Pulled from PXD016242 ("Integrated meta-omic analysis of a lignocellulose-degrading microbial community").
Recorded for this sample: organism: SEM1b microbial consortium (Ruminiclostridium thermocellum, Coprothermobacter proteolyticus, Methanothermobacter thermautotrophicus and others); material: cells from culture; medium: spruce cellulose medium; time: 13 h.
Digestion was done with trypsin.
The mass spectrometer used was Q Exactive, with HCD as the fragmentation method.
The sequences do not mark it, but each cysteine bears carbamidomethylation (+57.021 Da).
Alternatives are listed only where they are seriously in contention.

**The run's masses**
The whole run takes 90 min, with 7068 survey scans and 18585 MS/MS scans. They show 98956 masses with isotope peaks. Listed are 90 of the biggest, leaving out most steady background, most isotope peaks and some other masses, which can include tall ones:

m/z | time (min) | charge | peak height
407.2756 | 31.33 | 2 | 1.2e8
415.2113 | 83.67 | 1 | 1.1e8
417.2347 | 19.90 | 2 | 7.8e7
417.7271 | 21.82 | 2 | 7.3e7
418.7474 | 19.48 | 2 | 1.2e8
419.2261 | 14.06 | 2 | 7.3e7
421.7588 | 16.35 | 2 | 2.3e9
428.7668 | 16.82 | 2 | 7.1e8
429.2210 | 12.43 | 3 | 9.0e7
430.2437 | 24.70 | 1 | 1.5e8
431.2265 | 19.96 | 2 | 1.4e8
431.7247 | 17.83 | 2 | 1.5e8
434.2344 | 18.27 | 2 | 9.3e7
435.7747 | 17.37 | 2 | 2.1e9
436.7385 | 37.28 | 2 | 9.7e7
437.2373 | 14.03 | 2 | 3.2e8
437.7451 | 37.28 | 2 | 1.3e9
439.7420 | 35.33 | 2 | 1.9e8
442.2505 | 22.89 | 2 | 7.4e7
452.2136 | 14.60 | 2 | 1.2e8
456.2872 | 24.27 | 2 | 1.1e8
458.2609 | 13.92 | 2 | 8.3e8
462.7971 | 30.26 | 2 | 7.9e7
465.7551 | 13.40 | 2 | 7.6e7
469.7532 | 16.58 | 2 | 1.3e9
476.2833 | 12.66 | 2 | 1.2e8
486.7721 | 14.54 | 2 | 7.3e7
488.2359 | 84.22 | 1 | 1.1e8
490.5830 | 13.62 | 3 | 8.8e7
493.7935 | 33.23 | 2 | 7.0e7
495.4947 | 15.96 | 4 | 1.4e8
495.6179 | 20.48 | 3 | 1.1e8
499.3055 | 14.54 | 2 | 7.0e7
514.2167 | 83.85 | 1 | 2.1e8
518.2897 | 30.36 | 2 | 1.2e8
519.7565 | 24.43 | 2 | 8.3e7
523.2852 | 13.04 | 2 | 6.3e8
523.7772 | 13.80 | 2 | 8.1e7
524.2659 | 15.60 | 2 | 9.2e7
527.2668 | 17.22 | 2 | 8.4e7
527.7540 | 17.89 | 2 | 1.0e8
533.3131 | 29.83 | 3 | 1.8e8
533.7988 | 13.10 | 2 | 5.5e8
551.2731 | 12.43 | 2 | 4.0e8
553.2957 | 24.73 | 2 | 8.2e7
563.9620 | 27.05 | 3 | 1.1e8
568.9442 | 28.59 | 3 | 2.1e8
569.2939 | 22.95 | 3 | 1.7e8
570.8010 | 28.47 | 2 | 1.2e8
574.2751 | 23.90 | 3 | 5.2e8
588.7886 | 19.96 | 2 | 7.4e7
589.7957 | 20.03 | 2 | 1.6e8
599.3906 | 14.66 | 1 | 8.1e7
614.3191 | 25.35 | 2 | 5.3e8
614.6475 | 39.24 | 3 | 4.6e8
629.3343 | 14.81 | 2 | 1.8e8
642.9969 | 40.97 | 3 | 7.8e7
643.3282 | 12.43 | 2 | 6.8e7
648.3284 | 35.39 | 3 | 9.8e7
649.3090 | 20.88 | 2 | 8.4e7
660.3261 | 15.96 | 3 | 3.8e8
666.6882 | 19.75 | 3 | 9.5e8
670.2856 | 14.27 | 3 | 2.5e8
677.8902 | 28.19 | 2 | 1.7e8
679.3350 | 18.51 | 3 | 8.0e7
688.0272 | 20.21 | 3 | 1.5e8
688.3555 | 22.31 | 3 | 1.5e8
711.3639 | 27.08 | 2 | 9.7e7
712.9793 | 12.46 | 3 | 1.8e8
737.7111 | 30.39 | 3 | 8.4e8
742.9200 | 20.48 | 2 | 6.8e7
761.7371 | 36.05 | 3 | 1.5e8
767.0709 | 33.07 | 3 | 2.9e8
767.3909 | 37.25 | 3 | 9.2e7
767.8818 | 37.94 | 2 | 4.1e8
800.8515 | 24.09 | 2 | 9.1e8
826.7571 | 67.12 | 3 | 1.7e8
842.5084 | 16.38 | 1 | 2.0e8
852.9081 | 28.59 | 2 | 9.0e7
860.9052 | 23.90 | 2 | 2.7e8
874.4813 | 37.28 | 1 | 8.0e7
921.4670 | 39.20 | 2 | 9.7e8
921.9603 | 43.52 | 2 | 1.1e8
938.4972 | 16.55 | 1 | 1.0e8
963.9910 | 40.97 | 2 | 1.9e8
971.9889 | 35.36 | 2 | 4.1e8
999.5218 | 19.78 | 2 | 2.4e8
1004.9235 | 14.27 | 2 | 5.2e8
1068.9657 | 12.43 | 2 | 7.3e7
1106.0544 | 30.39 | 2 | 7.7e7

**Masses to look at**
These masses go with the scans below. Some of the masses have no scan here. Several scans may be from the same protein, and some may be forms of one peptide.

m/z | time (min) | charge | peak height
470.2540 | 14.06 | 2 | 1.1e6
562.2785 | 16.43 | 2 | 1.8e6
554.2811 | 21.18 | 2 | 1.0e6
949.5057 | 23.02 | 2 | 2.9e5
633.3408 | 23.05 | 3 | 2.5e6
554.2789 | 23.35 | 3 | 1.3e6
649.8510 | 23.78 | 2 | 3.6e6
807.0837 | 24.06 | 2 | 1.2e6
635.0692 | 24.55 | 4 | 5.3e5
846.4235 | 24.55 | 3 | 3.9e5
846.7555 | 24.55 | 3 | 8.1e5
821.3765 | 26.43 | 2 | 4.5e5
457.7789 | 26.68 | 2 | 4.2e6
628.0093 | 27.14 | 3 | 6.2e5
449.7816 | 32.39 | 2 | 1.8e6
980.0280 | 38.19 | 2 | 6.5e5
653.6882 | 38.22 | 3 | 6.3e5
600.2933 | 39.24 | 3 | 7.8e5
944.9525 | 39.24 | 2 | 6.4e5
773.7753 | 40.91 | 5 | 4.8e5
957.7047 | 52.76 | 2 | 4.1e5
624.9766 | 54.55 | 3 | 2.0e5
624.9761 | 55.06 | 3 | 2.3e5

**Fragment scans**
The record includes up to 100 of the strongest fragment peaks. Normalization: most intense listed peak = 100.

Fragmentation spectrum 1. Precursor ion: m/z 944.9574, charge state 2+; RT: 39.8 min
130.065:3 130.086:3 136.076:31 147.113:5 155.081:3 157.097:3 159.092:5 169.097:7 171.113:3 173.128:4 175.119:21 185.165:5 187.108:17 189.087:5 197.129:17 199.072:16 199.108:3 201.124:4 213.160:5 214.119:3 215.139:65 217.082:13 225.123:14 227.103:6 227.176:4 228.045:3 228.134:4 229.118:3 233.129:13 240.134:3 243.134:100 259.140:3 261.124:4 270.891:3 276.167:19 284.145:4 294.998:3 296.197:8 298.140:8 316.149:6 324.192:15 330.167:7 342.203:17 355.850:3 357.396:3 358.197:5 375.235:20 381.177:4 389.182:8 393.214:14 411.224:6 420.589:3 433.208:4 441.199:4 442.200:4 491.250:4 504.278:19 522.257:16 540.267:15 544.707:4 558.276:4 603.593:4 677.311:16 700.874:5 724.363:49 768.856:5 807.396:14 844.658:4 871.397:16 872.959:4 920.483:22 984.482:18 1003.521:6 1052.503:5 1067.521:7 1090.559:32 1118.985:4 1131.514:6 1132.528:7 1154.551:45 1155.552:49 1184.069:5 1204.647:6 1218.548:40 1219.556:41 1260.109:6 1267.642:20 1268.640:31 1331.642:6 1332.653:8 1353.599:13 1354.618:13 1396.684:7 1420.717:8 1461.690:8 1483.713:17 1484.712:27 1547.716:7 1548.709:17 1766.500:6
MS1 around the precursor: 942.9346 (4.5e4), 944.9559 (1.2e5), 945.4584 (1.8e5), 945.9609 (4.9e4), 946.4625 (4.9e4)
Candidates, best first:
- ELVSEISM[+15.9949]LM[+15.9949]GYEVTR: 0.99
From: Uracil phosphoribosyltransferase (upp, A3DIL9, Acetivibrio thermocellus)
What each peak is: b2 = 243.134 | a2 = 215.139 | y10-CH4SO 13C = 1155.552 | y6 = 724.363 | y10-CH4SO = 1154.551 | y10 13C = 1219.556 | y10 = 1218.548 | immonium Y = 136.076 | y13-CH4SO 13C = 1484.712 | y8-CH4SO = 920.483 | y1 = 175.119 | y3 = 375.235 | y11-CH4SO = 1267.642 | y2 = 276.167 | y4 = 504.278 | y8 = 984.482 | b3 = 342.203 | y13-CH4SO = 1483.713 | y7 = 871.397 | b3-H2O = 324.192 | b5-H2O = 540.267 | y7-CH4SO = 807.396 | b2-H2O = 225.123 | y11 13C = 1332.653 | internal VSE-H2O = 298.140 | internal SEI = 330.167 | y9-CH4SO = 1067.521 | y12-CH4SO = 1396.684 | y13 = 1547.716 | b4-H2O = 411.224 | y11 = 1331.642 | internal VSE = 316.149 | y9 = 1131.514 | b5 = 558.276 | y2-NH3 = 259.140

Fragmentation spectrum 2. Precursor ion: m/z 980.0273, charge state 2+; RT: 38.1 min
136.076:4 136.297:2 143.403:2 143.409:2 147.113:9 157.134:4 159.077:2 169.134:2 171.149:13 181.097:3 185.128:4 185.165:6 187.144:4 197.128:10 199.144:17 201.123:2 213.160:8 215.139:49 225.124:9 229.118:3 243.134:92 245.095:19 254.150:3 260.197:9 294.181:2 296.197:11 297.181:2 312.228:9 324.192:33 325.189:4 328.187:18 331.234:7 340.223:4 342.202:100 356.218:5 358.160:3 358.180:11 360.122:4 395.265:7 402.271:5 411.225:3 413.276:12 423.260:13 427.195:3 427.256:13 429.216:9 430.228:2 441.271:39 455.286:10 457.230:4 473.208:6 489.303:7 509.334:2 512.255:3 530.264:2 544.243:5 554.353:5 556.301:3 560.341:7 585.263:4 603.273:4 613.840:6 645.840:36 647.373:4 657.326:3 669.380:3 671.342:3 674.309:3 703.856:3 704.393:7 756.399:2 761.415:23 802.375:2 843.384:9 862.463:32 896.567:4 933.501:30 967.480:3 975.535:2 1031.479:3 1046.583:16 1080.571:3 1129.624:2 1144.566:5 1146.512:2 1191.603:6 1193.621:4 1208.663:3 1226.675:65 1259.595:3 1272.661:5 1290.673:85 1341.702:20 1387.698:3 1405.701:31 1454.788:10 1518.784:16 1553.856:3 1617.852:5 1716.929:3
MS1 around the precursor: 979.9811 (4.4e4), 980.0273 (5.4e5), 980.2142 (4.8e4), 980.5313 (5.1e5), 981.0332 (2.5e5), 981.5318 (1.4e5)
Candidates, best first:
- EIVVLDPM[+15.9949]LATGGSASAAIK: 0.99
From: Uracil phosphoribosyltransferase (upp, A3DIL9, Acetivibrio thermocellus)
What each peak is: b3 = 342.202 | b2 = 243.134 | y14 = 1290.673 | y14-CH4SO = 1226.675 | a2 = 215.139 | b4 = 441.271 | y14++ = 645.840 | b3-H2O = 324.192 | y10 = 862.463 | y15 = 1405.701 | y11 = 933.501 | y9 = 761.415 | y15-CH4SO = 1341.702 | internal PM[+15.9949] = 245.095 | internal VLD = 328.187 | internal VV = 199.144 | y16 = 1518.784 | y12 = 1046.583 | internal VV-CO = 171.149 | b4-H2O = 423.260 | internal VVLD = 427.256 | a4 = 413.276 | internal PM[+15.9949]L = 358.180 | y16-CH4SO = 1454.788 | b2-H2O = 225.124 | internal PM[+15.9949]LA = 429.216 | internal IVV = 312.228 | y2 = 260.197 | y1 = 147.113 | internal IV = 213.160 | y5 = 489.303 | y8 = 704.393 | y6 = 560.341 | y3 = 331.234 | internal IV-CO = 185.165 | y14-CH4SO++ = 613.840 | internal LDPM[+15.9949] = 473.208 | b5 = 554.353 | y4 = 402.271 | y14-H2O = 1272.661 | y17 = 1617.852 | y13 = 1193.621 | internal LA-CO = 157.134 | y7 = 647.373 | internal DPM[+15.9949] = 360.122 | internal LA = 185.128 | y17-CH4SO = 1553.856 | y18 = 1716.929 | internal LD = 229.118 | b6 = 669.380 | y15-H2O = 1387.698 | internal TG = 159.077 | y13-CH4SO = 1129.624 | internal LD-CO = 201.123 | internal PM[+15.9949]LAT = 530.264

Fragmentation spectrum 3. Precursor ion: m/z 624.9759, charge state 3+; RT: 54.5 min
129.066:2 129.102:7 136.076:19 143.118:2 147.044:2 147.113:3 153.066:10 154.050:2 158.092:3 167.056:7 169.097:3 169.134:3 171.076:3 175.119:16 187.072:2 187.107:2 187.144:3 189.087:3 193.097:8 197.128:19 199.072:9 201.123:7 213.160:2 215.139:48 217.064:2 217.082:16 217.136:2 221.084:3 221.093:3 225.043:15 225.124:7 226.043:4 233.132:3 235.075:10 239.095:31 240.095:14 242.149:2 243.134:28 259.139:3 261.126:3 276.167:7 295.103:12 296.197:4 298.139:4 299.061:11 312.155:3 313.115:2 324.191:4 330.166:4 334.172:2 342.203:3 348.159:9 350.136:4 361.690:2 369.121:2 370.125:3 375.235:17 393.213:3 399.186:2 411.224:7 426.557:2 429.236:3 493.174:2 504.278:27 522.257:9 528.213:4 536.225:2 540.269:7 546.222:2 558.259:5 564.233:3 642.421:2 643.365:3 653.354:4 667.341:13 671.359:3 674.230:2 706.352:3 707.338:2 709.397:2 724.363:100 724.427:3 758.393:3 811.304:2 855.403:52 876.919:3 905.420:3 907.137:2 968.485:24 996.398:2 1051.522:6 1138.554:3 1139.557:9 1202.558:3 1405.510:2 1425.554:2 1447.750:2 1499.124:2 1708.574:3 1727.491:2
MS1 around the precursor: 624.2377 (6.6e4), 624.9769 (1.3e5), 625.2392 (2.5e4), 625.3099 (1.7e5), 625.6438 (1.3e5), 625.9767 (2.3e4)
Compared with scan 1, this peptide measures about 15.99 Da lighter. The peaks in common include that scan's b2, b3, y1, y2, y3, y4 and y6. Moved by the same mass: that scan's y7 to 855.403, y8 to 968.485, y10 to 1202.558.
Candidates, best first:
- ELVSEISM[+15.9949]LMGYEVTR: 0.99
From: Uracil phosphoribosyltransferase (upp, A3DIL9, Acetivibrio thermocellus)
What each peak is: y6 = 724.363 | y7 = 855.403 | a2 = 215.139 | b2 = 243.134 | y4 = 504.278 | y8 = 968.485 | immonium Y = 136.076 | y3 = 375.235 | y1 = 175.119 | internal SE = 217.082 | y5 = 667.341 | internal SM[+15.9949] = 235.075 | internal ISM[+15.9949] = 348.159 | internal SE-H2O = 199.072 | internal GY-CO = 193.097 | internal IS = 201.123 | b2-H2O = 225.124 | y2 = 276.167 | b5-H2O = 540.269 | b4-H2O = 411.224 | y9-CH4SO = 1051.522 | internal GYE = 350.136 | b3-H2O = 324.191 | internal SEI = 330.166 | b6-H2O = 653.354 | internal SE-CO = 189.087 | y6-H2O = 706.352 | y1-NH3 = 158.092 | y10-CH4SO = 1138.554 | internal SEI-H2O = 312.155 | b3 = 342.203 | internal M[+15.9949]L-CO = 233.132 | b7 = 758.393 | internal M[+15.9949]L = 261.126 | y2-NH3 = 259.139 | b6 = 671.359 | internal VS-H2O = 169.097 | y10 = 1202.558 | b4 = 429.236 | internal GY = 221.093 | b8 = 905.420 | a6 = 643.365 | internal SM[+15.9949]-H2O = 217.064 | y6-NH3 = 707.338 | internal LV = 213.160 | internal VS = 187.107 | y5++ = 334.172

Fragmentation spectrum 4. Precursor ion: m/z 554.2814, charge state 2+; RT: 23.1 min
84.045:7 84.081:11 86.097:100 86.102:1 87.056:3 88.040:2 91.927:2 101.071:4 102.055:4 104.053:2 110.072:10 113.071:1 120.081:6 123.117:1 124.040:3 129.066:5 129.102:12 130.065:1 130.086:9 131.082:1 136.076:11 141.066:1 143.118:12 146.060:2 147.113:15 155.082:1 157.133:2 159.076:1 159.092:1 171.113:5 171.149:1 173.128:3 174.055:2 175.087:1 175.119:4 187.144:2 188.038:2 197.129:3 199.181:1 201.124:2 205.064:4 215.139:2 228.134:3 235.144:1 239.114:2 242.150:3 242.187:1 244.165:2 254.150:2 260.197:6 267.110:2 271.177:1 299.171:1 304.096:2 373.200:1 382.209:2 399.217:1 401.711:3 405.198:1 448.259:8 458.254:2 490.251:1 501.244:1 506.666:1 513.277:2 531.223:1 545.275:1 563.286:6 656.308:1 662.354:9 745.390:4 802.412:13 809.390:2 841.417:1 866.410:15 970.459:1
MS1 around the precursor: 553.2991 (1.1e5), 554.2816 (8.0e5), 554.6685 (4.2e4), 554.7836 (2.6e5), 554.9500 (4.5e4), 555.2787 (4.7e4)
Candidates, best first:
- AGLGM[+15.9949]VDGMLK: 0.99
From: Uracil phosphoribosyltransferase (upp, A3DIL9, Acetivibrio thermocellus)
What each peak is: immonium L/I = 86.097 | y1 = 147.113 | y8 = 866.410 | y8-CH4SO = 802.412 | internal GL-CO = 143.118 | y1-H2O = 129.102 | immonium K-NH3 = 84.081 | y1-NH3 = 130.086 | y6 = 662.354 | y4 = 448.259 | y5 = 563.286 | y2 = 260.197 | b2 = 129.066 | internal GL = 171.113 | internal GM[+15.9949] = 205.064 | a2 = 101.071 | y7-CH4SO = 745.390 | b3 = 242.150 | internal GLG = 228.134 | y7 = 809.390 | immonium M = 104.053 | b5-CH4SO = 382.209 | internal DGM = 304.096 | immonium D = 88.040 | y9-CH4SO++ = 458.254 | y2-H2O = 242.187 | y7-CH4SO++ = 373.200 | b6 = 545.275 | y7++ = 405.198 | y9++ = 490.251 | a4 = 271.177 | b4 = 299.171

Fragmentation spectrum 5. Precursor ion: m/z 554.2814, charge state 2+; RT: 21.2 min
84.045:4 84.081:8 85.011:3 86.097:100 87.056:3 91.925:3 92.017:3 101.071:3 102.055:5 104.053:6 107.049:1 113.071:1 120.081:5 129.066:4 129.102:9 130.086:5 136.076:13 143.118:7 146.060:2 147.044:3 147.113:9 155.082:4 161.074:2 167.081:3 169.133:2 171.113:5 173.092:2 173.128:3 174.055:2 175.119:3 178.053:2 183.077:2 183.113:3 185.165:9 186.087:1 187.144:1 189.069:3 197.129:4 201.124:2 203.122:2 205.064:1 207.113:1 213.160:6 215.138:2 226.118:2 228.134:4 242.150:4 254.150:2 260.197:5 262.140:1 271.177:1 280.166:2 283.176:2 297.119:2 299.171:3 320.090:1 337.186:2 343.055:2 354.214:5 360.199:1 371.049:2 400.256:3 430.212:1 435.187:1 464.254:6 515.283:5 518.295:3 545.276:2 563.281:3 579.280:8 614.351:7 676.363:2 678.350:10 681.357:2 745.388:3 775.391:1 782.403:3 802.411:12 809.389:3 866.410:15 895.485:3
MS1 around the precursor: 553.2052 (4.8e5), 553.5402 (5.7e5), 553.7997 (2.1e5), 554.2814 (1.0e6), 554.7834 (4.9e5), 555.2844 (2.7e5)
The same precursor as scan 4, but 2 min earlier. A modification may sit on another residue here, which would move the fragments between the two sites. Shared peaks include scan 4's b2, b3, b4, y1, y2, y7 and y8.
Candidates, best first:
- AGLGMVDGM[+15.9949]LK: 0.99
From: Uracil phosphoribosyltransferase (upp, A3DIL9, Acetivibrio thermocellus)
What each peak is: immonium L/I = 86.097 | y8 = 866.410 | y8-CH4SO = 802.411 | y6 = 678.350 | y1-H2O = 129.102 | y1 = 147.113 | y5 = 579.280 | immonium K-NH3 = 84.081 | internal GL-CO = 143.118 | y6-CH4SO = 614.351 | y4 = 464.254 | immonium M = 104.053 | internal GL = 171.113 | y2 = 260.197 | y5-CH4SO = 515.283 | y1-NH3 = 130.086 | b2 = 129.066 | b3 = 242.150 | internal GLG = 228.134 | y4-CH4SO = 400.256 | b4 = 299.171 | y7-CH4SO = 745.388 | internal GM = 189.069 | a2 = 101.071 | y7 = 809.389 | p-H2O++ = 545.276 | internal GM-CO = 161.074 | a4 = 271.177 | b5 = 430.212 | internal GM[+15.9949] = 205.064 | internal DGM[+15.9949] = 320.090

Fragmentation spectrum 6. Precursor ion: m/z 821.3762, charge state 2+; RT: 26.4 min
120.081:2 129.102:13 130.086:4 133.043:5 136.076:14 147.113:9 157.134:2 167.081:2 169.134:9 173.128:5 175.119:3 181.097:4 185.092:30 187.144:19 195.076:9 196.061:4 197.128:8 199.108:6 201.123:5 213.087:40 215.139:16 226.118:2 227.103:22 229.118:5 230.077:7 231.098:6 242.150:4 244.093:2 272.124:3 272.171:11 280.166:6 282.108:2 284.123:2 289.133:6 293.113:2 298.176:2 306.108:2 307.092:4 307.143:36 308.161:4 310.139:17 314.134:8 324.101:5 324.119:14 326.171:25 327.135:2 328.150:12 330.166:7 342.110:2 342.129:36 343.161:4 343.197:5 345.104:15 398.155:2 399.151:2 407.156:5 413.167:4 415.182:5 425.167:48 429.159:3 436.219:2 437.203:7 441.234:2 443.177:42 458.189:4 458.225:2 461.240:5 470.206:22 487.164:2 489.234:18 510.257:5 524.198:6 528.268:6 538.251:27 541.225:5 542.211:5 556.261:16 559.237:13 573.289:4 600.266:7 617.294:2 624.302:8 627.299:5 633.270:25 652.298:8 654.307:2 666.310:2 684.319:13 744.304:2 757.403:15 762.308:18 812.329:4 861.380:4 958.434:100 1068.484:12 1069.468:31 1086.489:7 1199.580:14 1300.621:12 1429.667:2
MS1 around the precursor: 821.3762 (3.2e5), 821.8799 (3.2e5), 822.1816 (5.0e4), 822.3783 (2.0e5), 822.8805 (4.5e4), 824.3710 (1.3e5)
Candidates, best first:
- DPETLQPVEYYCK: 0.99
From: Uracil phosphoribosyltransferase (upp, A3DIL9, Acetivibrio thermocellus)
What each peak is: y7 = 958.434 | b4-H2O = 425.167 | b4 = 443.177 | b2 = 213.087 | y2 = 307.143 | b3 = 342.129 | y8-NH3 = 1069.468 | a2 = 185.092 | b5-H2O = 538.251 | y4 = 633.270 | internal PVE = 326.171 | y3 = 470.206 | internal PE = 227.103 | internal TL-CO = 187.144 | internal PVEY = 489.234 | y5 = 762.308 | internal PET-H2O = 310.139 | b5 = 556.261 | internal TL = 215.139 | b3-H2O = 324.119 | y9 = 1199.580 | immonium Y = 136.076 | y1-H2O = 129.102 | b6 = 684.319 | y10 = 1300.621 | y8-H2O = 1068.484 | internal PET = 328.150 | b2-H2O = 195.076 | internal PV-CO = 169.134 | y1 = 147.113 | a3 = 314.134 | internal PV = 197.128 | internal PVEYY = 652.298 | y8 = 1086.489 | internal PE-CO = 199.108 | internal ET = 231.098 | a5 = 528.268 | y2-H2O = 289.133 | internal YC = 324.101 | internal TLQ = 343.197 | internal VE-CO = 201.123 | immonium C(cam) = 133.043 | internal VE = 229.118 | a4 = 415.182 | internal PVE-H2O = 308.161 | internal PVEYYC = 812.329 | y1-NH3 = 130.086 | internal LQ = 242.150 | y6 = 861.380 | y5-H2O = 744.304 | internal PETL = 441.234 | y11 = 1429.667 | internal EY = 293.113 | internal QP = 226.118 | b6-H2O = 666.310 | internal YY = 327.135 | internal YYC = 487.164

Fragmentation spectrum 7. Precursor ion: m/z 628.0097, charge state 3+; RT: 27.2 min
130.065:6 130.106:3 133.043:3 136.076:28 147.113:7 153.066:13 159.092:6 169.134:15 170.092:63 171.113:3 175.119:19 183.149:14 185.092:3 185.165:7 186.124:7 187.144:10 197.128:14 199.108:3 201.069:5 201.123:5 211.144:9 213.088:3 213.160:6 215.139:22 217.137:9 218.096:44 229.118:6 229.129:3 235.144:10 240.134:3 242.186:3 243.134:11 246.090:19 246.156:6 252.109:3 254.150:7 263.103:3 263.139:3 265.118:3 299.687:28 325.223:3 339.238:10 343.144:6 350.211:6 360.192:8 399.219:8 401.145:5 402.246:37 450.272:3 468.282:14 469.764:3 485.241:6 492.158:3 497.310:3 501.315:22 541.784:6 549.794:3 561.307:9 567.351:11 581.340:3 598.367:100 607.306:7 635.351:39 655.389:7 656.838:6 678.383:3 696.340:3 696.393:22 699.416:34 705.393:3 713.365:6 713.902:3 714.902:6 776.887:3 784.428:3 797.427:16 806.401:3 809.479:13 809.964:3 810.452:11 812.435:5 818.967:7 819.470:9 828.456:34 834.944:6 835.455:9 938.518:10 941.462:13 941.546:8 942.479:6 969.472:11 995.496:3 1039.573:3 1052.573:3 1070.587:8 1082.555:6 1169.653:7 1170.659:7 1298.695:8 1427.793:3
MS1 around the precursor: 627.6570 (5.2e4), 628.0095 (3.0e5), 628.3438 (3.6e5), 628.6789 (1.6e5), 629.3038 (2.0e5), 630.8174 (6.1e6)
Candidates, best first:
- NMPLKEVEIETPVGVAR: 0.99
From: Uracil phosphoribosyltransferase (upp, A3DIL9, Acetivibrio thermocellus)
What each peak is: y6 = 598.367 | a2 = 218.096 | y4 = 402.246 | y8 = 828.456 | y7 = 699.416 | y6++ = 299.687 | y5 = 501.315 | internal PLKEVE = 696.393 | internal EI-CO = 215.139 | b2 = 246.090 | y1 = 175.119 | internal PV-CO = 169.134 | internal PL-CO = 183.149 | internal PLKE = 468.282 | internal PV = 197.128 | internal EI = 243.134 | internal PLKEV = 567.351 | y8-H2O = 810.452 | internal PLK = 339.238 | internal PL = 211.144 | y15++ 13C = 819.470 | y9 = 941.546 | y10 = 1070.587 | y12 = 1298.695 | internal PVG = 254.150 | y15++ = 818.967 | y11 13C = 1170.659 | y11 = 1169.653 | internal EV = 229.118 | b3 = 343.144 | y2 = 246.156 | y7++ = 350.211 | b6 = 713.365 | b7 = 812.435 | internal EV-CO = 201.123 | internal LK = 242.186 | internal TP = 199.108 | y10-H2O = 1052.573 | y13++ = 713.902 | y2-NH3 = 229.129 | internal VA = 171.113 | y15-H2O++ = 809.964 | y13-NH3++ = 705.393 | y6-NH3 = 581.340 | b6-NH3 = 696.340

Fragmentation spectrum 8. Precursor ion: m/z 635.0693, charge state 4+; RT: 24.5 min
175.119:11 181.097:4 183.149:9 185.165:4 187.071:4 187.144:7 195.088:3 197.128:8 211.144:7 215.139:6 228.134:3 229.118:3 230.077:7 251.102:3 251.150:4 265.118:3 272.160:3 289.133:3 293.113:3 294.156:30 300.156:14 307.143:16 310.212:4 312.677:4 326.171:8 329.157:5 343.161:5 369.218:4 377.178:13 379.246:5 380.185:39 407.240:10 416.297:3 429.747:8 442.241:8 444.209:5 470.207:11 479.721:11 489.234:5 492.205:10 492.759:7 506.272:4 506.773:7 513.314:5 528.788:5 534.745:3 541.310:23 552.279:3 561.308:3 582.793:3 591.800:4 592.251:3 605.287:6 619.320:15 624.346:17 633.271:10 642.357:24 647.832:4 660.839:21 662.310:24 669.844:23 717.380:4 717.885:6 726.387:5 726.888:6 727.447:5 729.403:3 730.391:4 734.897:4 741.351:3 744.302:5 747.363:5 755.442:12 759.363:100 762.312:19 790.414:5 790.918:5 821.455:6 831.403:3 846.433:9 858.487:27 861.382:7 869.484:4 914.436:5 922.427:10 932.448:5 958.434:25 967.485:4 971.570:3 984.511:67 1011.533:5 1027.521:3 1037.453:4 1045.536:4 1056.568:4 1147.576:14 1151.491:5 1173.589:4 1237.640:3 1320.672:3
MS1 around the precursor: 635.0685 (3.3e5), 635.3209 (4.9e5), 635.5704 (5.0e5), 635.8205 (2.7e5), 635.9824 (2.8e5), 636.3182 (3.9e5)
Against scan 6, the neutral mass is about 895.51 Da heavier. Shared peaks include scan 6's y2, y3, y4, y5, y6 and y7. Shifted by that mass: scan 6's b3 to 1237.640 (b11 here).
Candidates, best first:
- VGHIGLYRDPETLQPVEYYCK: 0.99
From: Uracil phosphoribosyltransferase (upp, A3DIL9, Acetivibrio thermocellus)
What each peak is: b3 = 294.156 | y7 = 958.434 | b12++ = 669.844 | b12-H2O++ = 660.839 | y5 = 762.312 | y2 = 307.143 | b11++ = 619.320 | y3 = 470.207 | y7++ = 479.721 | b4 = 407.240 | y4 = 633.271 | internal PVE = 326.171 | y6 = 861.382 | b13++ 13C = 726.888 | b13-H2O++ 13C = 717.885 | b14++ 13C = 790.918 | internal PVEY = 489.234 | a4 = 379.246 | b13++ = 726.387 | y5-H2O = 744.302 | b9 = 1011.533 | b14++ = 790.414 | b9++ = 506.272 | b13-H2O++ = 717.380 | b12-H2O = 1320.672 | y2-H2O = 289.133 | y8-H2O++ = 534.745 | b11 = 1237.640
Likely also present: RGDIVTINDYPGLDSDR (3+, m/z 635.98): y1 = 175.119 | b3 = 329.157 | y3 = 377.178 | b4 = 442.241 | y4 = 492.205 | b5 = 541.310 | y5 = 605.287 | b6 = 642.357 | y6 = 662.310 | b7 = 755.442 | y7 = 759.363 | b8 = 869.484 | y8 = 922.427 | b9 = 984.511 | y9 = 1037.453 | b10 = 1147.576 | y10 = 1151.491

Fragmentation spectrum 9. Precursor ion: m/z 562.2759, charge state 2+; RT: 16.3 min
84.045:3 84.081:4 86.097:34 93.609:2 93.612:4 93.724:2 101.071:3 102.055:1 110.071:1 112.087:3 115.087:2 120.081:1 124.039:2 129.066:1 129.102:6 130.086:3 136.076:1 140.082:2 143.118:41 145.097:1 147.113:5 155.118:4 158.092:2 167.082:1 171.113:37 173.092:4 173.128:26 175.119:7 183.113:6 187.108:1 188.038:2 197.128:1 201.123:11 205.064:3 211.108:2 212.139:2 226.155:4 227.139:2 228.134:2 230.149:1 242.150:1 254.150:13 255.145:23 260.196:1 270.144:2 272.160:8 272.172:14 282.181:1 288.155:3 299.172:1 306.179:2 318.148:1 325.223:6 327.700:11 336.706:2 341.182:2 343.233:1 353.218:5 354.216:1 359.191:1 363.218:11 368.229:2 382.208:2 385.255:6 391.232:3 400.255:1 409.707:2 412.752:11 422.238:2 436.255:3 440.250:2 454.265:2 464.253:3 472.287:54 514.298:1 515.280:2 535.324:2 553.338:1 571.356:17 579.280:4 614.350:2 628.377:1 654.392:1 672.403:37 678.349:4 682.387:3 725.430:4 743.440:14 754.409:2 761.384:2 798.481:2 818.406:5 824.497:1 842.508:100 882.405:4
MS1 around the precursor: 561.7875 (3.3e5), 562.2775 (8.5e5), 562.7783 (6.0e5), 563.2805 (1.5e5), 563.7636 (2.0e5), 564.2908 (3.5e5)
Compared with scan 4, the neutral mass is about 15.99 Da heavier. Recurring here: scan 4's b2, b3, b4, y1 and y2. Shifted by that mass: that scan's y4 to 464.253, y5 to 579.280, y6 to 678.349, y8 to 882.405.
Candidates, best first:
- AGLGM[+15.9949]VDGM[+15.9949]LK: 0.90
From: Uracil phosphoribosyltransferase (upp, A3DIL9, Acetivibrio thermocellus)
What each peak is: immonium L/I = 86.097 | y1-H2O = 129.102 | y8-CH4SO = 818.406 | y1 = 147.113 | y8 = 882.405 | y6 = 678.349 | y5 = 579.280 | immonium K-NH3 = 84.081 | y4 = 464.253 | y1-NH3 = 130.086 | a2 = 101.071 | y6-CH4SO = 614.350 | y5-CH4SO = 515.280 | b5-CH4SO = 382.208 | y7-CH4SO = 761.384 | y3-CH4SO = 343.233 | y4-CH4SO = 400.255 | b3 = 242.150 | b2 = 129.066 | y2 = 260.196 | b4 = 299.172

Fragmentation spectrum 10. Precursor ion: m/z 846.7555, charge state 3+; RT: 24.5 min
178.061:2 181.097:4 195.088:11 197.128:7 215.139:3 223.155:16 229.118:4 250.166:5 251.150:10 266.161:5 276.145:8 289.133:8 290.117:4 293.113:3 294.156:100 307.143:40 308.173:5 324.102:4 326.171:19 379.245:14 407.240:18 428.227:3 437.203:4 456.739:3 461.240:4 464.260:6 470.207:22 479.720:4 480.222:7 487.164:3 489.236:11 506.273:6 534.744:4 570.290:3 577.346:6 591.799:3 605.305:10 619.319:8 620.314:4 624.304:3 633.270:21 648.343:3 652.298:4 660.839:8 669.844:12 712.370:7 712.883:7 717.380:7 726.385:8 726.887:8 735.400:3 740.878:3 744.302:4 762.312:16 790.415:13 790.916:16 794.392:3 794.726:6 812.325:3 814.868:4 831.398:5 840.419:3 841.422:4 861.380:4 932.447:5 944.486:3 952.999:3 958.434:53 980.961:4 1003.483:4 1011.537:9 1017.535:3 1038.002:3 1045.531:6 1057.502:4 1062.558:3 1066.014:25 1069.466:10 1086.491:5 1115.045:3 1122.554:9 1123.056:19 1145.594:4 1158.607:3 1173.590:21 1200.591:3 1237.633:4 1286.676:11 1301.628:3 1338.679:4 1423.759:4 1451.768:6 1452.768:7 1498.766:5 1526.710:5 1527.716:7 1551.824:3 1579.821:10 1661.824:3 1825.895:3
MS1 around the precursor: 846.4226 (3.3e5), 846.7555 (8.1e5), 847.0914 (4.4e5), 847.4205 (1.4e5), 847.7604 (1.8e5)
Candidates, best first:
- VGHIGLYRDPETLQPVEYYCK via the M+1 peak: 0.99
From: Uracil phosphoribosyltransferase (upp, A3DIL9, Acetivibrio thermocellus)
What each peak is: b3 = 294.156 | y7 = 958.434 | y2 = 307.143 | y17++ = 1066.014 | y3 = 470.207 | y4 = 633.270 | y18++ 13C = 1123.056 | internal PVE = 326.171 | b4 = 407.240 | y5 = 762.312 | b14++ 13C = 790.916 | internal HI-CO = 223.155 | a4 = 379.245 | b14++ = 790.415 | b12++ = 669.844 | internal GH = 195.088 | internal PVEY = 489.236 | b14 = 1579.821 | y8-NH3 = 1069.466 | internal HI = 251.150 | y18++ = 1122.554 | b9 = 1011.537 | b12-H2O++ = 660.839 | b13++ 13C = 726.887 | b13++ = 726.385 | b11++ = 619.319 | b3-H2O = 276.145 | y2-H2O = 289.133 | y12 13C = 1527.716 | b13 13C = 1452.768 | internal PV = 197.128 | b13-H2O++ = 717.380 | y7++ 13C = 480.222 | b5 = 464.260 | b13 = 1451.768 | b6 = 577.346 | y19+++ 13C = 794.726 | b9++ = 506.273 | a3 = 266.161 | y8 = 1086.491 | y12 = 1526.710 | internal GHI = 308.173 | y7++ = 479.720 | internal YC = 324.102 | b12 = 1338.679 | y15++ = 980.961 | y2-NH3 = 290.117 | b11 = 1237.633 | y6 = 861.380 | y5-H2O = 744.302 | y8-H2O++ = 534.744 | internal PVEYY = 652.298 | y17-NH3++ = 1057.502 | internal VE = 229.118 | b17++ = 952.999 | p-H2O+++ = 840.419 | b17-NH3++ = 944.486 | y19+++ = 794.392 | a14 = 1551.824 | internal EY = 293.113 | internal YYC = 487.164 | internal TL = 215.139 | internal PVEYYC = 812.325

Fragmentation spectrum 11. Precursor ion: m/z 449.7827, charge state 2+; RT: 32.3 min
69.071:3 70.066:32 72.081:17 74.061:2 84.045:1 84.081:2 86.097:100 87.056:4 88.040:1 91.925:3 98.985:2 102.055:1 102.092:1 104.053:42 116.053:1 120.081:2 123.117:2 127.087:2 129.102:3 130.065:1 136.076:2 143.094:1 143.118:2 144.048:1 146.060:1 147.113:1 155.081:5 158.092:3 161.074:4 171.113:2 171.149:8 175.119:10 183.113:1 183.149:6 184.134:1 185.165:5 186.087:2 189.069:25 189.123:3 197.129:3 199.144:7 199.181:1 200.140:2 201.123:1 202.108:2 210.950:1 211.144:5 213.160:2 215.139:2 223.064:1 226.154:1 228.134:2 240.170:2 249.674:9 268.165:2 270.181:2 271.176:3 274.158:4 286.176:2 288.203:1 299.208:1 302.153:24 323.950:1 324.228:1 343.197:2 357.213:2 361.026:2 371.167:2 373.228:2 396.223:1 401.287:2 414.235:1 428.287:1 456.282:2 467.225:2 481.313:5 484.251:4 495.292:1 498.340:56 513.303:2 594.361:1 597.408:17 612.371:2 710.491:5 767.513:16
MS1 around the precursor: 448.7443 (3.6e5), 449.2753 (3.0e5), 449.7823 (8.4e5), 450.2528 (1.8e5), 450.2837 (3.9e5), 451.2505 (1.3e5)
Candidates, best first:
- MGIVPILR: 0.99
From: Uracil phosphoribosyltransferase (upp, A3DIL9, Acetivibrio thermocellus)
What each peak is: immonium L/I = 86.097 | y4 = 498.340 | immonium M = 104.053 | immonium P = 70.066 | b2 = 189.069 | b3 = 302.153 | y5 = 597.408 | immonium V = 72.081 | y7 = 767.513 | y1 = 175.119 | y4++ = 249.674 | internal PI-CO = 183.149 | internal PI = 211.144 | internal IV-CO = 185.165 | y6 = 710.491 | y4-NH3 = 481.313 | a3 = 274.158 | a2 = 161.074 | y2-NH3 = 271.176 | internal VP = 197.129 | y1-NH3 = 158.092 | internal IV = 213.160 | internal GI-CO = 143.118 | internal GI = 171.113 | internal GIV = 270.181 | y3 = 401.287 | y2 = 288.203 | y5++ = 299.208 | internal PIL = 324.228

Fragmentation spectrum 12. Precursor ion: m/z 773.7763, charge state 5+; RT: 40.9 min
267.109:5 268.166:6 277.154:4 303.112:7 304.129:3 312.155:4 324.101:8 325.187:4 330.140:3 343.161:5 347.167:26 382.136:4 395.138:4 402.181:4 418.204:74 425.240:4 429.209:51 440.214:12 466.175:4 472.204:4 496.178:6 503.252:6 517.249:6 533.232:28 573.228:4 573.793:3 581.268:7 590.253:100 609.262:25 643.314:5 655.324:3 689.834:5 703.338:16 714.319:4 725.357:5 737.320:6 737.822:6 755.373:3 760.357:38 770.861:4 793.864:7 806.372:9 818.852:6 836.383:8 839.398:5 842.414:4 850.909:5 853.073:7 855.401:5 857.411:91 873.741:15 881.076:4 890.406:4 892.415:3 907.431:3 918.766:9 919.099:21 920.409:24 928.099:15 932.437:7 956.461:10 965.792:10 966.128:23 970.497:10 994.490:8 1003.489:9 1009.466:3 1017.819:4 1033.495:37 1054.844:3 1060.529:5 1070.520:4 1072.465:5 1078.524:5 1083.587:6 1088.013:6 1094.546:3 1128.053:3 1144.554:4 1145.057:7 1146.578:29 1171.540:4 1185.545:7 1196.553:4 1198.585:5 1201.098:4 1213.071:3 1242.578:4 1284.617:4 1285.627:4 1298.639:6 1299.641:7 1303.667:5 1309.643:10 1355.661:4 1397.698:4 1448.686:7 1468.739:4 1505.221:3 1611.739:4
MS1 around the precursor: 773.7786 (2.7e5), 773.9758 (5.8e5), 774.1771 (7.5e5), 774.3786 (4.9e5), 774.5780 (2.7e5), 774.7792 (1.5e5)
Candidates, best first:
- INDEHPDVLIYCAAVDDKLNEHGYIIPGLGDAGDR: 0.99
From: Uracil phosphoribosyltransferase (upp, A3DIL9, Acetivibrio thermocellus)
What each peak is: y6 = 590.253 | y9 = 857.411 | y4 = 418.204 | y9++ = 429.209 | y8 = 760.357 | b9 = 1033.495 | b10 = 1146.578 | y5 = 533.232 | y3 = 347.167 | b5 = 609.262 | b8 = 920.409 | b25+++ 13C = 966.128 | y7 = 703.338 | b24+++ = 928.099 | b23+++ = 873.741 | internal PGLGD = 440.214 | b11 = 1309.643 | b25+++ = 965.792 | y10 = 970.497 | b26+++ = 1003.489 | b14++ = 806.372 | internal YC = 324.101 | a5 = 581.268 | internal CAA = 303.112 | internal NDEH = 496.178 | b9++ = 517.249 | y11 = 1083.587 | internal IPG = 268.166 | b3 = 343.161 | y13 = 1303.667 | y23++ = 1198.585 | internal EH = 267.109 | y9-H2O = 839.398 | internal YCA = 395.138 | b14 = 1611.739 | internal PGLG = 325.187 | b4 = 472.204 | internal IY = 277.154 | b13++ = 770.861 | internal YCAA = 466.175 | internal PDV = 312.155 | y16++ = 842.414 | internal DEH = 382.136 | internal PDVL = 425.240 | y6-NH3 = 573.228 | internal CAAV = 402.181 | b21++ = 1213.071 | b11++ = 655.324 | a8 = 892.415 | b28+++ = 1054.844 | y3-NH3 = 330.140 | b10++ = 573.793

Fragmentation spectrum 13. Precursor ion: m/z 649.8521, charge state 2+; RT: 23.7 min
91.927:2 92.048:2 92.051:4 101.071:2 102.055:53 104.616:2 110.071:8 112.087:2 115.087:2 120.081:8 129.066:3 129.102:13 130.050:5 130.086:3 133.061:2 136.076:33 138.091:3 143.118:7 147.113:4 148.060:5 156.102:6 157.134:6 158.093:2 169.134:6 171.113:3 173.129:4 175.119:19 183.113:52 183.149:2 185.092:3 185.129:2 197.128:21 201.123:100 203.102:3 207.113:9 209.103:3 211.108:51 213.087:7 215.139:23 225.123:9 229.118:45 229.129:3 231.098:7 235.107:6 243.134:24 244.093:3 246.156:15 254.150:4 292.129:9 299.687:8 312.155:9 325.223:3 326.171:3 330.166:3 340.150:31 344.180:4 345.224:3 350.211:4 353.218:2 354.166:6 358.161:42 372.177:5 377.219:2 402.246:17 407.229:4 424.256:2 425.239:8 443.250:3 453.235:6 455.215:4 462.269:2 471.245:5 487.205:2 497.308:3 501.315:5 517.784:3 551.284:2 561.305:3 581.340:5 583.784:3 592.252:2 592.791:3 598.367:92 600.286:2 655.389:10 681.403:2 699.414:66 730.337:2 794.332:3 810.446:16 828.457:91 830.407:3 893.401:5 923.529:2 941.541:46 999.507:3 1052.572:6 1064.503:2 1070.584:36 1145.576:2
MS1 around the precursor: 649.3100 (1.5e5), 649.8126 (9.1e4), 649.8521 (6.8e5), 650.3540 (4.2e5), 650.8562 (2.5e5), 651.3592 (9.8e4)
Against scan 7, the neutral mass is about 583.32 Da lighter. Recurring here: scan 7's y5, y6, y6++, y7, y7++, y8, y9 and y10. Shifted by that mass: scan 7's b7 to 229.118 (b2 here).
Candidates, best first:
- EVEIETPVGVAR: 0.99
From: Uracil phosphoribosyltransferase (upp, A3DIL9, Acetivibrio thermocellus)
What each peak is: a2 = 201.123 | y6 = 598.367 | y8 = 828.457 | y7 = 699.414 | a1 = 102.055 | b2-H2O = 211.108 | y9 = 941.541 | b2 = 229.118 | b3 = 358.161 | y10 = 1070.584 | b3-H2O = 340.150 | internal EI = 243.134 | internal EI-CO = 215.139 | internal PV = 197.128 | y1 = 175.119 | y4 = 402.246 | y8-H2O = 810.446 | y2 = 246.156 | internal EI-H2O = 225.123 | y6++ = 299.687 | internal ET-H2O = 213.087 | internal VA-CO = 143.118 | internal ET = 231.098 | b4-H2O = 453.235 | internal EIE-H2O = 354.166 | internal PV-CO = 169.134 | y10-H2O = 1052.572 | y6-NH3 = 581.340 | internal EIE = 372.177 | y5 = 501.315 | b4 = 471.245 | y7++ = 350.211 | internal IET = 344.180 | internal PVG = 254.150 | y2-NH3 = 229.129 | internal VA = 171.113 | internal IET-H2O = 326.171 | y3 = 345.224 | a3 = 330.166 | a4 = 443.250 | internal ET-CO = 203.102 | internal PVGV = 353.218 | internal PVGVA = 424.256 | immonium R-NH3 = 112.087 | y7-H2O = 681.403 | y9-H2O = 923.529 | b5 = 600.286 | y9-H2O++ = 462.269 | y1-NH3 = 158.093

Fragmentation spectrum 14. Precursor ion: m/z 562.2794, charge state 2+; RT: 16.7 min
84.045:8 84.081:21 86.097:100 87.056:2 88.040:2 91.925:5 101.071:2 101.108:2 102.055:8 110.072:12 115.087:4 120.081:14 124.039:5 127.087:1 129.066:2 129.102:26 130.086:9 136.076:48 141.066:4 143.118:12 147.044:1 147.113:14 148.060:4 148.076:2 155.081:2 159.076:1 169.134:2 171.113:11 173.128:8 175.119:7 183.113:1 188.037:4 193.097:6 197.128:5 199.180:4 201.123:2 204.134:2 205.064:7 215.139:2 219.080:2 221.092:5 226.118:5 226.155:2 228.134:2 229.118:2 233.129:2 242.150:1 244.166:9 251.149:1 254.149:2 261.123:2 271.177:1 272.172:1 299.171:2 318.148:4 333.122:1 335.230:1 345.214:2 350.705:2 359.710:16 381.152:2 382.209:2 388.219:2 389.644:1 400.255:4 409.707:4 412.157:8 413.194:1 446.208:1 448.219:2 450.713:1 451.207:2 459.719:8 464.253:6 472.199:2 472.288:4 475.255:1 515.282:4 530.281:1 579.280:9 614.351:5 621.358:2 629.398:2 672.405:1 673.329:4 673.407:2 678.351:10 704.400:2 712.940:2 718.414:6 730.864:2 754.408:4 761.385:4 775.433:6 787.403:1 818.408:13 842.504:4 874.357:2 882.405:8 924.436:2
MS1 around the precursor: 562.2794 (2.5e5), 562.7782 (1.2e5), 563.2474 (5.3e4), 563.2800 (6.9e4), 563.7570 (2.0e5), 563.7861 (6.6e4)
Same precursor as scan 9 and at about the same time. The peaks in common include that scan's b2, b3, b4, y1, y4, y5, y6 and y8.
Candidates, best first:
- AGLGM[+15.9949]VDGM[+15.9949]LK: 0.99
From: Uracil phosphoribosyltransferase (upp, A3DIL9, Acetivibrio thermocellus)
What each peak is: immonium L/I = 86.097 | y1-H2O = 129.102 | immonium K-NH3 = 84.081 | y1 = 147.113 | y8-CH4SO = 818.408 | y6 = 678.351 | y5 = 579.280 | y1-NH3 = 130.086 | y8 = 882.405 | y4 = 464.253 | y6-CH4SO = 614.351 | internal LGM[+15.9949] = 318.148 | y4-CH4SO = 400.255 | y7-CH4SO = 761.385 | y5-CH4SO = 515.282 | immonium D = 88.040 | b5-CH4SO = 382.209 | a2 = 101.071 | internal GLG = 228.134 | b2 = 129.066 | immonium K = 101.108 | b4 = 299.171 | p-CH4SO++ = 530.281 | a4 = 271.177 | y7++ = 413.194 | b5 = 446.208 | b3 = 242.150

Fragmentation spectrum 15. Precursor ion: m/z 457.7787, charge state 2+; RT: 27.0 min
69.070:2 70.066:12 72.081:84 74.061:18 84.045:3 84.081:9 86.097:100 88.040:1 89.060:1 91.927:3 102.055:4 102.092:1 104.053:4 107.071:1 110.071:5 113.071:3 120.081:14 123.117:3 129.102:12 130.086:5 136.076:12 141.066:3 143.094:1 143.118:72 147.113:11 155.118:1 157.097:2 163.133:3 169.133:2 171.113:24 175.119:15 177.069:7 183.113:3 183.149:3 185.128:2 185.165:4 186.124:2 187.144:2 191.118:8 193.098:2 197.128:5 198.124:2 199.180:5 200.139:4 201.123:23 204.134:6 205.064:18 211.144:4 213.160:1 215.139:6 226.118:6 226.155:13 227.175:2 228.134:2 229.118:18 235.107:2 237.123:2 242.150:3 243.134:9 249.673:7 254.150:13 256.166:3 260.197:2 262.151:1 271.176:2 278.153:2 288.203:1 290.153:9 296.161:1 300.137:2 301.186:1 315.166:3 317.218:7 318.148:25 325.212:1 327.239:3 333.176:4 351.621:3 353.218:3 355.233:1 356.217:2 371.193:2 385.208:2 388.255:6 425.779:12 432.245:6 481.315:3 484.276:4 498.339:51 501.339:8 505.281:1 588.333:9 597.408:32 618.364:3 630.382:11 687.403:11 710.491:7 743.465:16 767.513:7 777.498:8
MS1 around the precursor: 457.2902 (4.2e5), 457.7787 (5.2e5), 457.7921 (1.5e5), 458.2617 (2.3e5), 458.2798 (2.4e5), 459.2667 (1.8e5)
Against scan 11, the neutral mass is about 15.99 Da heavier. Recurring here: scan 11's y1, y2, y4, y4++, y5, y6 and y7. Shifted by that mass: scan 11's b2 to 205.064, b3 to 318.148.
Candidates, best first:
- M[+15.9949]GIVPILR: 0.99
From: Uracil phosphoribosyltransferase (upp, A3DIL9, Acetivibrio thermocellus)
What each peak is: immonium L/I = 86.097 | immonium V = 72.081 | y4 = 498.339 | y5 = 597.408 | b3 = 318.148 | b2 = 205.064 | y1 = 175.119 | b3-CH4SO = 254.150 | immonium P = 70.066 | p-CH4SO++ = 425.779 | a3 = 290.153 | y7 = 767.513 | y4++ = 249.673 | y6 = 710.491 | a2 = 177.069 | internal VP = 197.128 | internal IL-CO = 199.180 | internal PI = 211.144 | internal IV-CO = 185.165 | immonium M = 104.053 | b4-CH4SO = 353.218 | b2-CH4SO = 141.066 | internal PI-CO = 183.149 | y4-NH3 = 481.315 | internal VP-CO = 169.133 | internal IL = 227.175 | y2-NH3 = 271.176 | b3-H2O = 300.137 | y2 = 288.203 | internal IV = 213.160
Likely also present: AVLELAGIK (2+, m/z 457.29): y1 = 147.113 | b2 = 171.113 | y2 = 260.197 | y3 = 317.218 | y4 = 388.255 | y5 = 501.339 | y6 = 630.382 | y7 = 743.465

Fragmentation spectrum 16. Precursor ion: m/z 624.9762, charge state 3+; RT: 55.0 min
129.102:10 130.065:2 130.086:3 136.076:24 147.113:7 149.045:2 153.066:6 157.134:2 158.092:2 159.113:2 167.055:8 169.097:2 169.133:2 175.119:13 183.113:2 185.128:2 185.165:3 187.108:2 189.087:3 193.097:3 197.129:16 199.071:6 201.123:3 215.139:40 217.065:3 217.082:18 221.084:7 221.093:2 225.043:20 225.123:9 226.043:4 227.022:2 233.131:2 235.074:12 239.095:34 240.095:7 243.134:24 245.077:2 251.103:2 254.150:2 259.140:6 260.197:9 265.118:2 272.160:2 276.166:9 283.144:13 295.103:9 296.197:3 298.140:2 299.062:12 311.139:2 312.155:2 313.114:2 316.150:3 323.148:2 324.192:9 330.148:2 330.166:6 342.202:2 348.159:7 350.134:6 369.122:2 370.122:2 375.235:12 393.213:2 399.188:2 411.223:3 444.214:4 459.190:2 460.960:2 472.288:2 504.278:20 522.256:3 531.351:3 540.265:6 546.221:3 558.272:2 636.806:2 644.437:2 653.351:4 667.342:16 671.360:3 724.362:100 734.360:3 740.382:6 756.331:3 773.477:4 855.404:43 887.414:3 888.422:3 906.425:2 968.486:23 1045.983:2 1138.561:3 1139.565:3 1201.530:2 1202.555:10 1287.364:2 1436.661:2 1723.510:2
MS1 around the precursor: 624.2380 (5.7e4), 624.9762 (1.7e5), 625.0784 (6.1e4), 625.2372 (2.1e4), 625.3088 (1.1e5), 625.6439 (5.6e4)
Same precursor as scan 3 and at about the same time. Shared peaks include scan 3's y2, y3, y4, y5, y6, y7, y8 and y10.
Candidates, best first:
- ELVSEISM[+15.9949]LMGYEVTR: 0.99
From: Uracil phosphoribosyltransferase (upp, A3DIL9, Acetivibrio thermocellus)
What each peak is: y6 = 724.362 | y7 = 855.404 | a2 = 215.139 | b2 = 243.134 | immonium Y = 136.076 | y8 = 968.486 | y4 = 504.278 | internal SE = 217.082 | y5 = 667.342 | y1 = 175.119 | internal SM[+15.9949] = 235.074 | y3 = 375.235 | y10 = 1202.555 | b2-H2O = 225.123 | b3-H2O = 324.192 | y2 = 276.166 | internal ISM[+15.9949] = 348.159 | b7-H2O = 740.382 | b5-H2O = 540.265 | internal GYE = 350.134 | internal SEI = 330.166 | y2-NH3 = 259.140 | internal SE-H2O = 199.071 | b6-H2O = 653.351 | y10-CH4SO 13C = 1139.565 | internal IS = 201.123 | y10-CH4SO = 1138.561 | internal GY-CO = 193.097 | internal SM[+15.9949]-H2O = 217.065 | b4-H2O = 411.223 | internal VSE = 316.150 | internal SE-CO = 189.087 | b6 = 671.360 | b8-H2O = 887.414 | internal ISM[+15.9949]-H2O = 330.148 | internal VSE-H2O = 298.140 | internal VS = 187.108 | b5 = 558.272 | b3 = 342.202 | internal GY = 221.093 | internal VS-H2O = 169.097 | internal SEI-H2O = 312.155 | y1-NH3 = 158.092 | internal IS-H2O = 183.113 | internal VS-CO = 159.113

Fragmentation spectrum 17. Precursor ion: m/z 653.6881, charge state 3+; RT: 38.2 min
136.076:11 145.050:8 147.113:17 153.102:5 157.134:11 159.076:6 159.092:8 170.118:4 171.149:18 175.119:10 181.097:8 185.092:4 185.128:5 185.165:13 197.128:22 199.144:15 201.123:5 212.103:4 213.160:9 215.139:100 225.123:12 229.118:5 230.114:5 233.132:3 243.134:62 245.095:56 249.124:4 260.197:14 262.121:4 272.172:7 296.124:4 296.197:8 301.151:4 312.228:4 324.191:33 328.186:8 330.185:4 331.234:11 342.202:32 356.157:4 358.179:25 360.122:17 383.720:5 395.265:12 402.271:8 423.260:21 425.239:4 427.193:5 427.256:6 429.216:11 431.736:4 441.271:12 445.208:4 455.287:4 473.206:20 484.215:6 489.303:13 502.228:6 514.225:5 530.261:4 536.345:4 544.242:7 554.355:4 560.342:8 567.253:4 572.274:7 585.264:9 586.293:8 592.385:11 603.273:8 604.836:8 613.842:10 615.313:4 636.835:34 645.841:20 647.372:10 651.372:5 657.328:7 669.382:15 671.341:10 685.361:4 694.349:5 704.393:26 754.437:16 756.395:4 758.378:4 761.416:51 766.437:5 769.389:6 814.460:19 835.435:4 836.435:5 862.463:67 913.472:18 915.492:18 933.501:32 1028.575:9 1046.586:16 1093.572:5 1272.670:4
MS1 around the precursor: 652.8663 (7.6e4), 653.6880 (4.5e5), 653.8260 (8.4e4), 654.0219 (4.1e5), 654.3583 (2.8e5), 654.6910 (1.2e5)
The same neutral mass as scan 2, in a different charge state and at about the same time. Shared peaks include scan 2's y6, y7, y8, y9, y10, y11, y12 and y14++.
Candidates, best first:
- EIVVLDPM[+15.9949]LATGGSASAAIK: 0.99
From: Uracil phosphoribosyltransferase (upp, A3DIL9, Acetivibrio thermocellus)
What each peak is: a2 = 215.139 | y10 = 862.463 | b2 = 243.134 | internal PM[+15.9949] = 245.095 | y9 = 761.416 | y14-H2O++ = 636.835 | y7++ = 324.191 | b3 = 342.202 | y11 = 933.501 | y8 = 704.393 | internal PM[+15.9949]L = 358.179 | b4-H2O = 423.260 | y14++ = 645.841 | internal LDPM[+15.9949] = 473.206 | b8 = 913.472 | internal VV-CO = 171.149 | internal DPM[+15.9949] = 360.122 | y1 = 147.113 | y12 = 1046.586 | internal VV = 199.144 | b6 = 669.382 | y2 = 260.197 | y5 = 489.303 | internal IV-CO = 185.165 | b4 = 441.271 | b2-H2O = 225.123 | internal PM[+15.9949]LA = 429.216 | y3 = 331.234 | internal LA-CO = 157.134 | y7 = 647.372 | y14-CH4SO++ = 613.842 | internal IV = 213.160 | y12-H2O = 1028.575 | y4 = 402.271 | y6 = 560.342 | internal VLD = 328.186 | internal VVLD = 427.256 | internal TG = 159.076 | internal LD-CO = 201.123 | internal ATG = 230.114 | y15-H2O++ = 694.349 | b6-H2O = 651.372 | internal LD = 229.118 | b7 = 766.437 | internal LA = 185.128 | internal ATG-H2O = 212.103 | internal VLDP = 425.239 | internal IVV = 312.228 | y14-H2O = 1272.670 | y10++ = 431.736 | internal ASAA = 301.151 | b5-H2O = 536.345 | b5 = 554.355 | internal PM[+15.9949]LAT = 530.261

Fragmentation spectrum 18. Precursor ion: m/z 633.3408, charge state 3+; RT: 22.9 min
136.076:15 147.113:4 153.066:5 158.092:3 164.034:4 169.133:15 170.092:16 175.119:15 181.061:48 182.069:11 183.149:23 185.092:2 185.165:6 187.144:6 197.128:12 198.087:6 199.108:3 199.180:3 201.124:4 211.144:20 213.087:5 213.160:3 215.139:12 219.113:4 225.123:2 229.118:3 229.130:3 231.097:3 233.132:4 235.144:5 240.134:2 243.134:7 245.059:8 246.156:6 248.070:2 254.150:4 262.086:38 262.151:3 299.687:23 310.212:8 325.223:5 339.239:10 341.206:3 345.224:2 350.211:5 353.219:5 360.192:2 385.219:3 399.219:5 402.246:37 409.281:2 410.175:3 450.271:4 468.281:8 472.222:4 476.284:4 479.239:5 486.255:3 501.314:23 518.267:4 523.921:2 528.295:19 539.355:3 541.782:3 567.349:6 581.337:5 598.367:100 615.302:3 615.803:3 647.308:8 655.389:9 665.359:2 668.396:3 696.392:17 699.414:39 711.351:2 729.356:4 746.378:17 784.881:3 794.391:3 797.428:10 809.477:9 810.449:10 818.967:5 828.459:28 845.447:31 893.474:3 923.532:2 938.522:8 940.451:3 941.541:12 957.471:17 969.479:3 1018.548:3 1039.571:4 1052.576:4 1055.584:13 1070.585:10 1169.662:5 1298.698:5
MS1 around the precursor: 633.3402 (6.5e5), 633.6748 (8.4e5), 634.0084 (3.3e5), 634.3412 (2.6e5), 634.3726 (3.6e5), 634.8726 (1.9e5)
Against scan 7, this peptide measures about 15.99 Da heavier. Shared peaks include scan 7's y7, y7++, y8, y9, y10, y11, y12 and y15++. Shifted by that mass: that scan's b2 to 262.086, b6 to 729.356.
Candidates, best first:
- NM[+15.9949]PLKEVEIETPVGVAR: 0.99
From: Uracil phosphoribosyltransferase (upp, A3DIL9, Acetivibrio thermocellus)
What each peak is: y6 = 598.367 | y7 = 699.414 | b2 = 262.086 | y4 = 402.246 | y8 = 828.459 | y5 = 501.314 | y6++ = 299.687 | internal PL-CO = 183.149 | internal PL = 211.144 | b8 = 957.471 | internal PLKEVE = 696.392 | y1 = 175.119 | internal PV-CO = 169.133 | internal EI-CO = 215.139 | y9 = 941.541 | internal PV = 197.128 | y10 = 1070.585 | internal PLK = 339.239 | y8-H2O = 810.449 | internal PLKE = 468.281 | b2-NH3 = 245.059 | internal EI = 243.134 | y2 = 246.156 | internal PLKEV = 567.349 | b2-CH4SO = 198.087 | y7++ = 350.211 | y11 = 1169.662 | internal ET-H2O = 213.087 | y12 = 1298.698 | y15++ = 818.967 | b8++ = 479.239 | internal PVGV = 353.219 | y6-NH3 = 581.337 | internal PVG = 254.150 | b4 = 472.222 | b6 = 729.356 | y10-H2O = 1052.576 | internal EV-CO = 201.124 | y4-NH3 = 385.219 | y2-NH3 = 229.130 | y7-H2O++ = 341.206 | internal EV = 229.118 | internal ET = 231.097 | b8-CH4SO = 893.474 | y1-NH3 = 158.092 | internal KEVE = 486.255 | internal TP = 199.108 | b8-NH3 = 940.451 | b6-CH4SO = 665.359 | y9-H2O = 923.532 | b6-H2O = 711.351 | internal EI-H2O = 225.123 | y3 = 345.224

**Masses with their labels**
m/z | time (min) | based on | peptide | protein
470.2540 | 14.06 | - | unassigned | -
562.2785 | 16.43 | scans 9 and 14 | AGLGM[+15.9949]VDGM[+15.9949]LK | upp
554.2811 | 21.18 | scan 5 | AGLGMVDGM[+15.9949]LK | upp
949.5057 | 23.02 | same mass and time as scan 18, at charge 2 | NM[+15.9949]PLKEVEIETPVGVAR | upp
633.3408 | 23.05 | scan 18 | NM[+15.9949]PLKEVEIETPVGVAR | upp
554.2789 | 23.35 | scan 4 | AGLGM[+15.9949]VDGMLK | upp
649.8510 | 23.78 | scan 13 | EVEIETPVGVAR | upp
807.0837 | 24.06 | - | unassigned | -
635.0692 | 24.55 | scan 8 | VGHIGLYRDPETLQPVEYYCK | upp
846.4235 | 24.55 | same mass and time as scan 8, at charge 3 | VGHIGLYRDPETLQPVEYYCK | upp
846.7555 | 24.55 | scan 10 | VGHIGLYRDPETLQPVEYYCK via the M+1 peak | upp
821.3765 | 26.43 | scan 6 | DPETLQPVEYYCK | upp
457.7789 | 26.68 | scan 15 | M[+15.9949]GIVPILR | upp
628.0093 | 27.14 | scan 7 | NMPLKEVEIETPVGVAR | upp
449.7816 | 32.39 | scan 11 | MGIVPILR | upp
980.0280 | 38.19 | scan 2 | EIVVLDPM[+15.9949]LATGGSASAAIK | upp
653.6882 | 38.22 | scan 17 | EIVVLDPM[+15.9949]LATGGSASAAIK | upp
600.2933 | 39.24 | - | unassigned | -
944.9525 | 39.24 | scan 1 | ELVSEISM[+15.9949]LM[+15.9949]GYEVTR | upp
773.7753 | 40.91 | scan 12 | INDEHPDVLIYCAAVDDKLNEHGYIIPGLGDAGDR | upp
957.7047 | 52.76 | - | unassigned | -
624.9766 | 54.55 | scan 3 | ELVSEISM[+15.9949]LMGYEVTR | upp
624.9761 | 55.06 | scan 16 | ELVSEISM[+15.9949]LMGYEVTR | upp

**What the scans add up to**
- Scans 1, 2, 3, 4, 5, 6, 7, 8, 9, 10, 11, 12, 13, 14, 15, 16, 17 and 18: 9 peptides of Uracil phosphoribosyltransferase (upp, A3DIL9, Acetivibrio thermocellus). These scans cover residues 31-63, 72-90, 97-117, 126-145 and 170-204 of its 209 residues.